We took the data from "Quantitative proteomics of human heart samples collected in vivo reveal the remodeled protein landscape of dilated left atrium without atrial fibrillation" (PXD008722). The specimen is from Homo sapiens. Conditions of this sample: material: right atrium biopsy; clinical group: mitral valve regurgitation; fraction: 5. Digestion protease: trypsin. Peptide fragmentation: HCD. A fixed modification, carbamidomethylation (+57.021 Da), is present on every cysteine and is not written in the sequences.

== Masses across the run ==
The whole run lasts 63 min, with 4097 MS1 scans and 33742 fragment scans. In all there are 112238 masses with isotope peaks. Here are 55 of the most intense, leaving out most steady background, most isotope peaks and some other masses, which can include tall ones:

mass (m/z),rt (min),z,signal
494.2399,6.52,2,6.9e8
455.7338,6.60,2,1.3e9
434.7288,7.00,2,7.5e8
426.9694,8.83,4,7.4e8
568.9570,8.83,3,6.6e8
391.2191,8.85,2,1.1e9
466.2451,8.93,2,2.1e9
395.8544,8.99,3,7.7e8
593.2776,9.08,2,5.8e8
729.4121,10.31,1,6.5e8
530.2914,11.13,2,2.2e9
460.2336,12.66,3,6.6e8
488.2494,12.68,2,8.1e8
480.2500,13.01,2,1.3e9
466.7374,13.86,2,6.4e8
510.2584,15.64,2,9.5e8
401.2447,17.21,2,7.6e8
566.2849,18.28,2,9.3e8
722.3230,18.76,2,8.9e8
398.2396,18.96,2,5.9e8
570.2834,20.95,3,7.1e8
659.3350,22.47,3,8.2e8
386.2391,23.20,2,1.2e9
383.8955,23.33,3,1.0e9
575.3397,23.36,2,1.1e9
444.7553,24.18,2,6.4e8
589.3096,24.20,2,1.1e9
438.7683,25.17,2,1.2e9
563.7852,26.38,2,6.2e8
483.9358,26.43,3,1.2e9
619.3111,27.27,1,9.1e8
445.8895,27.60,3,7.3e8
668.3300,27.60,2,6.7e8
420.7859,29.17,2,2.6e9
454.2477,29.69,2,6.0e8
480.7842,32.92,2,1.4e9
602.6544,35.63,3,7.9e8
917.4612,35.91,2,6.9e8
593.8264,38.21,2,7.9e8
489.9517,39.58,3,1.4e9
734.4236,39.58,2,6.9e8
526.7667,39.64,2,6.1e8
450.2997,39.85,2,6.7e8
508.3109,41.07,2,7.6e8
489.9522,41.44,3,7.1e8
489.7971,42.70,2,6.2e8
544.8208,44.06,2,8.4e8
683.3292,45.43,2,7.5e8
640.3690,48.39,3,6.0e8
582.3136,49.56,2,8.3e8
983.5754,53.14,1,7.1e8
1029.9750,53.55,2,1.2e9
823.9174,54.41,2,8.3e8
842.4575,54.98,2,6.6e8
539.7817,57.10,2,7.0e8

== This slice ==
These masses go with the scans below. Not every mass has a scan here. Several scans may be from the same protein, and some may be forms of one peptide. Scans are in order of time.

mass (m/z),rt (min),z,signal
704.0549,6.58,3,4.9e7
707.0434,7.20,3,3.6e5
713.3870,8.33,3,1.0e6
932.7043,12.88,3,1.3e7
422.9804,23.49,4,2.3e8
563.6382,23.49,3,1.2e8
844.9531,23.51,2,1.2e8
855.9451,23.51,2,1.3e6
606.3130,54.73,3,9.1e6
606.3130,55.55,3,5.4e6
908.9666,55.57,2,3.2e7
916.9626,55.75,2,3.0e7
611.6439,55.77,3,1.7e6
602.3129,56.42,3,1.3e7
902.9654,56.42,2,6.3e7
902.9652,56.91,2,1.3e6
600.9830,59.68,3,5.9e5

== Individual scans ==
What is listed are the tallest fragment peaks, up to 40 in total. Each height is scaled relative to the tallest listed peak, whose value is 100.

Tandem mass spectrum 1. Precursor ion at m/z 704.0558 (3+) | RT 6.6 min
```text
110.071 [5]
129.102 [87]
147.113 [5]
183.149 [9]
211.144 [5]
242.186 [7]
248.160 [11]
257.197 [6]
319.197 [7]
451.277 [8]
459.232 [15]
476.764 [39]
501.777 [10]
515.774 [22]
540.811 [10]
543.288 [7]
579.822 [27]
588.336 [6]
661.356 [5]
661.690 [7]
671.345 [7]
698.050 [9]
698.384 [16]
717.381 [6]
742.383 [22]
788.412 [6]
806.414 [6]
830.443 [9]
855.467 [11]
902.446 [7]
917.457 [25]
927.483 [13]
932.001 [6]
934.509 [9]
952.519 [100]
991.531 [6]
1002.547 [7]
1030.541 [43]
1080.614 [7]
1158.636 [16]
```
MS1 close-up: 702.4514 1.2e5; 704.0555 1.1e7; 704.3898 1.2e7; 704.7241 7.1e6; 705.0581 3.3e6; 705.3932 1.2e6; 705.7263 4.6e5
Peptide: KKGHHEAEIKPLAQSHATK [60%]; KKGHHEAELKPLAQSHATK [35%]
The sequence fits with Ile and with Leu.
Source protein: Myoglobin (MB, P02144)
Annotation for the leading candidate: Imm-H = 110.071, b2 2+ = 129.102, y1 = 147.113, internal PL-CO = 183.149, internal PL = 211.144, internal IK = 242.186, y2 = 248.160, b2 = 257.197, y3 = 319.197, b4 = 451.277, b8 2+ = 459.232, y9 2+ = 476.764, b9 2+ = 515.774, y10 2+ = 540.811, y5 = 543.288, b10 2+ = 579.822, b5 = 588.336, y18 3+ = 661.356, y18 3+ M+1 = 661.690, y6 = 671.345, p-H2O 3+ = 698.050, p-NH3 3+ = 698.384, b6 = 717.381, y7 = 742.383, b7 = 788.412, y15 2+ = 830.443, y8 = 855.467, b8 = 917.457, y17 2+ = 927.483, b17 2+ = 932.001, y9-H2O = 934.509, y9 = 952.519, y18 2+ = 991.531, a9 = 1002.547, b9 = 1030.541, y10 = 1080.614, b10 = 1158.636

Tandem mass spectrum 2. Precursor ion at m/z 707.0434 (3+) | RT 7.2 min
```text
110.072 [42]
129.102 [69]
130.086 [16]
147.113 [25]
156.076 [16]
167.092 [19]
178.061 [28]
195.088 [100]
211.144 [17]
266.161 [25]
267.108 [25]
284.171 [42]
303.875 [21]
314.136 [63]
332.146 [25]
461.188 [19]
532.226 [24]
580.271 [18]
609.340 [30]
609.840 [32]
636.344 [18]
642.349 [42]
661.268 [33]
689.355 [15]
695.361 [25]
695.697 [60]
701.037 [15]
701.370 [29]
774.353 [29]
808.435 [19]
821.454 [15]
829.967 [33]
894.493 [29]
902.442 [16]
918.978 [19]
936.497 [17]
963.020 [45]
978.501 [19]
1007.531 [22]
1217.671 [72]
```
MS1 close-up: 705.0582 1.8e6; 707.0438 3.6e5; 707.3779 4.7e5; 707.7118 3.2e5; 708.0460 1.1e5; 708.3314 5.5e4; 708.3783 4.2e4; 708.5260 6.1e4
Peptide: GHHEAEIKPLAQSHATKHK [60%]; GHHEAELKPLAQSHATKHK [35%]
The sequence fits with Ile and with Leu.
Source protein: Myoglobin (MB, P02144)
Annotation for the leading candidate: Imm-H = 110.072, y1-H2O = 129.102, y1-NH3 = 130.086, y1 = 147.113, a2 = 167.092, b2 = 195.088, internal PL = 211.144, y2-H2O = 266.161, internal HE = 267.108, y2 = 284.171, b3-H2O = 314.136, b3 = 332.146, b4 = 461.188, b5 = 532.226, y11 2+ = 609.340, y11 2+ M+1 = 609.840, y17 3+ = 642.349, b6 = 661.268, p-H2O 3+ = 701.037, p-NH3 3+ = 701.370, b7 = 774.353, y7 = 808.435, y15-NH3 2+ = 821.454, y15 2+ = 829.967, y16 2+ = 894.493, b8 = 902.442, y8 = 936.497, y17 2+ = 963.020, b18-NH3 2+ = 978.501, y9 = 1007.531, y11 = 1217.671

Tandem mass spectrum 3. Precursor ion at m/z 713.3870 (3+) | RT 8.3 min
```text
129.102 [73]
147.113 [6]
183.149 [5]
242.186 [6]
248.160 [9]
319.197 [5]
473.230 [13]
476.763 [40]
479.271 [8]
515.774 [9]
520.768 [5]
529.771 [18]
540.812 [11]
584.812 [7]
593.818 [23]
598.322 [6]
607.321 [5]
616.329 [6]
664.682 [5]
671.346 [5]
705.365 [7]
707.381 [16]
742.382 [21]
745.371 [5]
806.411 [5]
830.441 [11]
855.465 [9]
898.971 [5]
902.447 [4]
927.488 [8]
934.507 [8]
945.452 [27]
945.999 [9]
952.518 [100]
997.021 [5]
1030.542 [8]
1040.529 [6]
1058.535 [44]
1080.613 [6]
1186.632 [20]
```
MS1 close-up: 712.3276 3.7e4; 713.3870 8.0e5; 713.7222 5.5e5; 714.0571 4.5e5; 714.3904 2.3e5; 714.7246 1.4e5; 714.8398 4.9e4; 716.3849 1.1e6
Peptide: KK(+27.99)GHHEAEIKPLAQSHATK [50%]; KK(+27.99)GHHEAELKPLAQSHATK [20%]; K(+27.99)KGHHEAEIKPLAQSHATK [15%]
Source protein: Myoglobin (MB, P02144)
Annotation for the leading candidate: y1-H2O = 129.102, y1 = 147.113, internal IK = 242.186, y2 = 248.160, y3 = 319.197, b8 2+ = 473.230, y9 2+ = 476.763, b4 = 479.271, b9-H2O 2+ = 520.768, b9 2+ = 529.771, y10 2+ = 540.812, b10-H2O 2+ = 584.812, b10 2+ = 593.818, b5-H2O = 598.322, b5 = 616.329, y6 = 671.346, p-H2O 3+ = 707.381, y7 = 742.382, b6 = 745.371, y15 2+ = 830.441, y8 = 855.465, y16 2+ = 898.971, y17 2+ = 927.488, y9-H2O = 934.507, b8 = 945.452, b17 2+ = 945.999, y9 = 952.518, y18-NH3 2+ = 997.021, a9 = 1030.542, b9-H2O = 1040.529, b9 = 1058.535, y10 = 1080.613, b10 = 1186.632

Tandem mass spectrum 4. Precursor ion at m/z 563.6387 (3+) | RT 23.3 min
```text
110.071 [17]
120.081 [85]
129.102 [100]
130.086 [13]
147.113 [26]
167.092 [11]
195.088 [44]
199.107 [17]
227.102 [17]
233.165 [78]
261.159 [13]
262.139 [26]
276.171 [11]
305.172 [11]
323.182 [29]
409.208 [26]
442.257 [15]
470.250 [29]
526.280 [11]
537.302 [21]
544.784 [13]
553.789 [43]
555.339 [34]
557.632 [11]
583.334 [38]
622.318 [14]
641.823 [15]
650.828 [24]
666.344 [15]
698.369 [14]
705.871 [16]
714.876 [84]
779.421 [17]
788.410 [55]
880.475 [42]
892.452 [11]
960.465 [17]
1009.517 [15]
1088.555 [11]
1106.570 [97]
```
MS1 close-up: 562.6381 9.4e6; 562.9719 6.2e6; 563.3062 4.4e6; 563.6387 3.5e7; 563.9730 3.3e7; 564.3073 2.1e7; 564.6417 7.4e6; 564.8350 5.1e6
Peptide: LFKGHPETLEKFDK [99%]
Source protein: Myoglobin (MB, P02144)
Annotation: Imm-H = 110.071, Imm-F = 120.081, y1-H2O = 129.102, y1-NH3 = 130.086, y1 = 147.113, internal GH-CO = 167.092, internal GH = 195.088, internal PE-CO = 199.107, internal PE = 227.102, a2 = 233.165, b2 = 261.159, y2 = 262.139, internal FK = 276.171, internal KGH = 323.182, y3 = 409.208, internal FKGH = 470.250, y4 = 537.302, y9-H2O 2+ = 544.784, y9 2+ = 553.789, a5 = 555.339, p-H2O 3+ = 557.632, b5 = 583.334, y10 2+ = 622.318, y11-H2O 2+ = 641.823, y11 2+ = 650.828, y5 = 666.344, internal PETLEK = 698.369, b12-NH3 2+ = 705.871, y12 2+ = 714.876, y6 = 779.421, y13 2+ = 788.410, y7 = 880.475, y8 = 1009.517, y9-H2O = 1088.555, y9 = 1106.570

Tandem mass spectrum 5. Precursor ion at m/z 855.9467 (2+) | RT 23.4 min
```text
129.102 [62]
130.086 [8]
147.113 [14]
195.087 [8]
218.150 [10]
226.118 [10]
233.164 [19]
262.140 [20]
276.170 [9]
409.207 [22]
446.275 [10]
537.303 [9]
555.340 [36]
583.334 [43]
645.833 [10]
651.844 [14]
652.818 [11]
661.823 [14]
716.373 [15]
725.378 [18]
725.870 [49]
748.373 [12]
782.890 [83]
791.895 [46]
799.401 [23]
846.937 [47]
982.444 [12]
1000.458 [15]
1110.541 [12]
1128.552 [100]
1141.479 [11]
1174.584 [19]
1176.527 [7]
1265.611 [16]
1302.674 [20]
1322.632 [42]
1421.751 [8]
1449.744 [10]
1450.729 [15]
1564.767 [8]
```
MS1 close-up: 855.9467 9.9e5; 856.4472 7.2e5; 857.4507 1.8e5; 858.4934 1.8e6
Relative to scan 4, the neutral mass is about 21.98 Da heavier. Shared peaks include that scan's b5, y1, y2, y3 and y4. Moved by the same mass, divided by the ion's charge: that scan's y9 to 1128.552, y11 2+ to 661.823, y12 2+ to 725.870, y13 2+ to 799.401.
Peptide: LFKGHPETLEKFDK with a sodium ion in place of a proton (+21.982 Da); the site is not settled [90%]
Source protein: Myoglobin (MB, P02144)
Annotation: y1-H2O = 129.102, y1-NH3 = 130.086, y1 = 147.113, internal GH = 195.087, a2 = 233.164, y2 = 262.140, internal FK = 276.170, y3 = 409.207, b4 = 446.275, y4 = 537.303, a5 = 555.340, b5 = 583.334, b11 2+ = 651.844, y11-H2O 2+ = 652.818, y11 2+ = 661.823, b12-H2O 2+ = 716.373, b12 2+ = 725.378, y12 2+ = 725.870, b13 2+ = 782.890, y13 2+ = 799.401, p-H2O 2+ = 846.937, y9-H2O = 1110.541, y9 = 1128.552, b10 = 1174.584, y10 = 1265.611, b11 = 1302.674, y11 = 1322.632, a12 = 1421.751, b12 = 1449.744, y12 = 1450.729, b13 = 1564.767

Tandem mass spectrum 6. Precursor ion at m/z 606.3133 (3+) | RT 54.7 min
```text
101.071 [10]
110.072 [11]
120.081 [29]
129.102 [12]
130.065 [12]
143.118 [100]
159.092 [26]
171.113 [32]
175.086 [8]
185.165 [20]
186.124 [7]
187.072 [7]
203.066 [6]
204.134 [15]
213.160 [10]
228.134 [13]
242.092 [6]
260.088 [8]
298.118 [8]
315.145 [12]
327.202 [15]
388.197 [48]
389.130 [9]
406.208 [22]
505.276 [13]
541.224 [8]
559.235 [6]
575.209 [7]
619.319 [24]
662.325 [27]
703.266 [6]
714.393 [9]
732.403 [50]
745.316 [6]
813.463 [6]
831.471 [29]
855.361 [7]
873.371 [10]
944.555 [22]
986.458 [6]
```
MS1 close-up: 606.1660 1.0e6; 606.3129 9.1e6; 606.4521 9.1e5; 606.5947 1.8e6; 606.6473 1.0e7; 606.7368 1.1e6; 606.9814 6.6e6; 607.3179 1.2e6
Peptide: GLSDGEWQLVLNVW(+15.99)GK [90%]
Source protein: Myoglobin (MB, P02144)
Annotation: Imm-Q = 101.071, y1-H2O = 129.102, a2 = 143.118, Imm-W = 159.092, b2 = 171.113, internal LV-CO = 185.165, y2-H2O = 186.124, internal GE = 187.072, internal SD = 203.066, y2 = 204.134, internal LV = 213.160, internal LN = 228.134, internal SDG = 260.088, internal WQ = 315.145, internal VLN = 327.202, y3-H2O = 388.197, internal SDGE = 389.130, y3 = 406.208, y4 = 505.276, b6-H2O = 541.224, b6 = 559.235, y5 = 619.319, y6 = 732.403, b7 = 745.316, y7 = 831.471, b8-H2O = 855.361, b8 = 873.371, y8 = 944.555, b9 = 986.458

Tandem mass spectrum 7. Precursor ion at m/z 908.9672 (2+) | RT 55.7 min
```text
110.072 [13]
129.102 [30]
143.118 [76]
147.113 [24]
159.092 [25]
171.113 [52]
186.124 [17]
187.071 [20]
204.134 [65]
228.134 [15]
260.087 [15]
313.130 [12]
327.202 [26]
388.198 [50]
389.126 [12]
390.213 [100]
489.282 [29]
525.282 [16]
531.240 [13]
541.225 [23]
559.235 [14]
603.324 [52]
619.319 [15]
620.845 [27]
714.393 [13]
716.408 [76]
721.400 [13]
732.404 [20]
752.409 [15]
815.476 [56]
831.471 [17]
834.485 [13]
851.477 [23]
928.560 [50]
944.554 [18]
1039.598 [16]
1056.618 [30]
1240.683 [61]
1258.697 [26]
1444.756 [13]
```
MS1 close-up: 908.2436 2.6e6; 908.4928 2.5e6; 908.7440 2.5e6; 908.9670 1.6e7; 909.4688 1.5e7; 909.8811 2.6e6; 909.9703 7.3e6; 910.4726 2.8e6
The same neutral mass as scan 6, in a different charge state. A modification may sit on another residue here, which would move the fragments between the two sites. Shared peaks include that scan's b2, b6 and y2.
Peptide: GLSDGEW(+15.99)QLVLNVWGK [90%]
Source protein: Myoglobin (MB, P02144)
Annotation: y1-H2O = 129.102, a2 = 143.118, y1 = 147.113, Imm-W = 159.092, b2 = 171.113, y2-H2O = 186.124, internal GE = 187.071, y2 = 204.134, internal LN = 228.134, internal SDG = 260.087, internal VLN = 327.202, y3 = 390.213, y4 = 489.282, a6 = 531.240, b6-H2O = 541.225, b6 = 559.235, y5 = 603.324, y6 = 716.408, y7 = 815.476, y8 = 928.560, y9-NH3 = 1039.598, y9 = 1056.618, y10 = 1258.697, y12 = 1444.756

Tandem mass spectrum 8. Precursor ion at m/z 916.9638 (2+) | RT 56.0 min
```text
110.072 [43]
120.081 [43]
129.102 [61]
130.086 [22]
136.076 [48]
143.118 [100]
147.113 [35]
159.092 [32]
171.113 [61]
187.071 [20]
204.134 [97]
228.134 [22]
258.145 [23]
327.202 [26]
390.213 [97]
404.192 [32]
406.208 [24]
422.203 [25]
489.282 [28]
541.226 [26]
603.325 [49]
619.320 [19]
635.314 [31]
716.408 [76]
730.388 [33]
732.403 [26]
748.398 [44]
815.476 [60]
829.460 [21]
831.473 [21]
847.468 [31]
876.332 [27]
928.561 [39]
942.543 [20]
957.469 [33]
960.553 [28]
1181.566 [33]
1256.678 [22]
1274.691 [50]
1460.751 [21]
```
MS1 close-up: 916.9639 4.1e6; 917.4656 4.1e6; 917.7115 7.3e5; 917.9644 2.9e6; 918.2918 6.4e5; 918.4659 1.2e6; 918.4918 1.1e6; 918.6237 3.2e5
Compared with scan 7, this peptide measures about 15.99 Da heavier. Recurring here: that scan's y1, y2, y3, y4, y5, y6, y7 and y8. Moved by the same mass: scan 7's y10 to 1274.691, y12 to 1460.751.
Peptide: GLSDGEW(+31.99)QLVLNVWGK [85%]
Source protein: Myoglobin (MB, P02144)
Annotation: y1-H2O = 129.102, y1-NH3 = 130.086, a2 = 143.118, y1 = 147.113, Imm-W = 159.092, b2 = 171.113, internal GE = 187.071, y2 = 204.134, internal LN = 228.134, b3 = 258.145, internal VLN = 327.202, y3 = 390.213, y4 = 489.282, b6-H2O = 541.226, y5 = 603.325, y6 = 716.408, y7 = 815.476, y8 = 928.561, y10 = 1274.691, y12 = 1460.751

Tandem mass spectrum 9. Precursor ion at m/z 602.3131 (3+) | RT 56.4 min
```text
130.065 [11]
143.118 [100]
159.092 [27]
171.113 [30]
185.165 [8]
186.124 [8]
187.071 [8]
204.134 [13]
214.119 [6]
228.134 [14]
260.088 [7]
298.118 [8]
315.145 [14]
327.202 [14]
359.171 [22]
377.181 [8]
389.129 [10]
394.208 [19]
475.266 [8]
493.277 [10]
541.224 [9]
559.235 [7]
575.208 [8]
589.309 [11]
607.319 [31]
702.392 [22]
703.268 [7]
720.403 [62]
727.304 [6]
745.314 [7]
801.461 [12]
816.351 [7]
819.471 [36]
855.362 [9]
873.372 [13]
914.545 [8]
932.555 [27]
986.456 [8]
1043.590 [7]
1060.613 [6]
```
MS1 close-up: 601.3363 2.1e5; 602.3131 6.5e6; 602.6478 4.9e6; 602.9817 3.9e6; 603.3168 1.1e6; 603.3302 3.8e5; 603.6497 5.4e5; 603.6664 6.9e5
Against scan 6, this peptide measures about 12.00 Da lighter. The peaks in common include scan 6's b2, b6, b7, b8, b9 and y2. Moved by the same mass: that scan's y3 to 394.208, y4 to 493.277, y5 to 607.319, y6 to 720.403, y7 to 819.471.
Peptide: GLSDGEWQLVLNVW(+3.99)GK [90%]
Source protein: Myoglobin (MB, P02144)
Annotation: a2 = 143.118, Imm-W = 159.092, b2 = 171.113, y2-H2O = 186.124, internal GE = 187.071, y2 = 204.134, internal NV = 214.119, internal LN = 228.134, internal SDG = 260.088, internal WQ = 315.145, internal VLN = 327.202, y3-NH3 = 377.181, internal SDGE = 389.129, y3 = 394.208, y4-H2O = 475.266, y4 = 493.277, b6-H2O = 541.224, b6 = 559.235, y5 = 607.319, y6 = 720.403, b7-H2O = 727.304, b7 = 745.314, y7 = 819.471, b8-H2O = 855.362, b8 = 873.372, y8 = 932.555, b9 = 986.456, y9-NH3 = 1043.590, y9 = 1060.613

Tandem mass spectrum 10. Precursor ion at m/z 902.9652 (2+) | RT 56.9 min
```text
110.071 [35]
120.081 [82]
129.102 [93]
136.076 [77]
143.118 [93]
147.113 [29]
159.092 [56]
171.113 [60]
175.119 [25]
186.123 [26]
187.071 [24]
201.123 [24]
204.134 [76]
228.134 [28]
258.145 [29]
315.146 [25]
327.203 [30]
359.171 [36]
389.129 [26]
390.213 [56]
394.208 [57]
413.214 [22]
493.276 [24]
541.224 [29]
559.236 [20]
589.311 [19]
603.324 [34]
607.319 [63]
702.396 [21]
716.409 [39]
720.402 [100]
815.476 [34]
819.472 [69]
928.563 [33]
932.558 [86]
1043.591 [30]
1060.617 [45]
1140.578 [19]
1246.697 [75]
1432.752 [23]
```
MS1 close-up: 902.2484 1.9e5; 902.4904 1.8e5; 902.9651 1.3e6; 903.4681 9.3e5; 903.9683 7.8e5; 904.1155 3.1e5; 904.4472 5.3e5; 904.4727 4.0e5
Same neutral mass as scan 9, in a different charge state and at about the same time. Recurring here: that scan's y2, y3, y4, y5, y6, y7, y8 and y9.
Peptide: GLSDGEWQLVLNVW(+3.99)GK [90%]
Source protein: Myoglobin (MB, P02144)
Annotation: y1-H2O = 129.102, a2 = 143.118, y1 = 147.113, Imm-W = 159.092, b2 = 171.113, y2-H2O = 186.123, internal GE = 187.071, internal LS = 201.123, y2 = 204.134, internal LN = 228.134, b3 = 258.145, internal WQ = 315.146, internal VLN = 327.203, internal SDGE = 389.129, y3 = 394.208, y4 = 493.276, b6-H2O = 541.224, b6 = 559.236, y5 = 607.319, y6 = 720.402, y7 = 819.472, y8 = 932.558, y9-NH3 = 1043.591, y9 = 1060.617, y10 = 1246.697, y12 = 1432.752

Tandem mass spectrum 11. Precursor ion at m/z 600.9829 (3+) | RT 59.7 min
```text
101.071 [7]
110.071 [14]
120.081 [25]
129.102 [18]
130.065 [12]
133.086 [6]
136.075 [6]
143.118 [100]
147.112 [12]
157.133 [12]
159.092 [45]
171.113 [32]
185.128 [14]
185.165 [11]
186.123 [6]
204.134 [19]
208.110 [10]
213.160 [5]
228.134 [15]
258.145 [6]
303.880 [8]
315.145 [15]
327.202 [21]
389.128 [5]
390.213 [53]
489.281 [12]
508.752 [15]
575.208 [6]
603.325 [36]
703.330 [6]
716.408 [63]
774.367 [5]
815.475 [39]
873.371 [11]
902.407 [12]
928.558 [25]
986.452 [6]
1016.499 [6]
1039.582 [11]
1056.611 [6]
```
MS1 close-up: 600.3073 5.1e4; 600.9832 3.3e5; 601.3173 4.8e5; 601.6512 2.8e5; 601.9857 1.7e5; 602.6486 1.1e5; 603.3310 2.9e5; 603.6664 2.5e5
Compared with scan 10, this peptide measures about 3.99 Da lighter. The peaks in common include that scan's b2, b3, y1 and y2. Shifted by that mass: scan 10's y3 to 390.213, y4 to 489.281, y5 to 603.325, y6 to 716.408, y7 to 815.475.
Peptide: GLSDGEWQLVLNVWGK [99%]
Source protein: Myoglobin (MB, P02144)
Annotation: Imm-Q = 101.071, y1-H2O = 129.102, a2 = 143.118, y1 = 147.112, Imm-W = 159.092, b2 = 171.113, internal LV-CO = 185.165, y2-H2O = 186.123, y2 = 204.134, internal LV = 213.160, internal LN = 228.134, b3 = 258.145, internal WQ = 315.145, internal VLN = 327.202, internal SDGE = 389.128, y3 = 390.213, y4 = 489.281, y5 = 603.325, y6 = 716.408, y7 = 815.475, b8 = 873.371, y8 = 928.558, b9 = 986.452, y9-NH3 = 1039.582, y9 = 1056.611

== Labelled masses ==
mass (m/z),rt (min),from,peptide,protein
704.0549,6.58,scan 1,KKGHHEAEIKPLAQSHATK (I or L uncertain),MB
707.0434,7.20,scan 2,GHHEAEIKPLAQSHATKHK (I or L uncertain),MB
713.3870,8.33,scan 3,KK(+27.99)GHHEAEIKPLAQSHATK (site uncertain),MB
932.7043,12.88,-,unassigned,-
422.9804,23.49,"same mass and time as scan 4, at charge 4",LFKGHPETLEKFDK,MB
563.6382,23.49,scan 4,LFKGHPETLEKFDK,MB
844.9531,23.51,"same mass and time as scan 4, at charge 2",LFKGHPETLEKFDK,MB
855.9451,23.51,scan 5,"LFKGHPETLEKFDK plus a sodium ion in place of a proton (+21.982 Da), site not determined",MB
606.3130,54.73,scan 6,GLSDGEWQLVLNVW(+15.99)GK,MB
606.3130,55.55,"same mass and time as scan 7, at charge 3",GLSDGEW(+15.99)QLVLNVWGK,MB
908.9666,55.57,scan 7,GLSDGEW(+15.99)QLVLNVWGK,MB
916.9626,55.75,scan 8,GLSDGEW(+31.99)QLVLNVWGK,MB
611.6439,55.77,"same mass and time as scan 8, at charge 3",GLSDGEW(+31.99)QLVLNVWGK,MB
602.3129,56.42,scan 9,GLSDGEWQLVLNVW(+3.99)GK,MB
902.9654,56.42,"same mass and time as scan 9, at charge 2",GLSDGEWQLVLNVW(+3.99)GK,MB
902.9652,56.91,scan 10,GLSDGEWQLVLNVW(+3.99)GK,MB
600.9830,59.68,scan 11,GLSDGEWQLVLNVWGK,MB

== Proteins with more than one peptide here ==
- Scans 1, 2, 3, 4, 5, 6, 7, 8, 9, 10 and 11: 4 peptides of Myoglobin (MB, P02144). These scans cover residues 2-17, 33-46 and 79-99 of its 154 residues.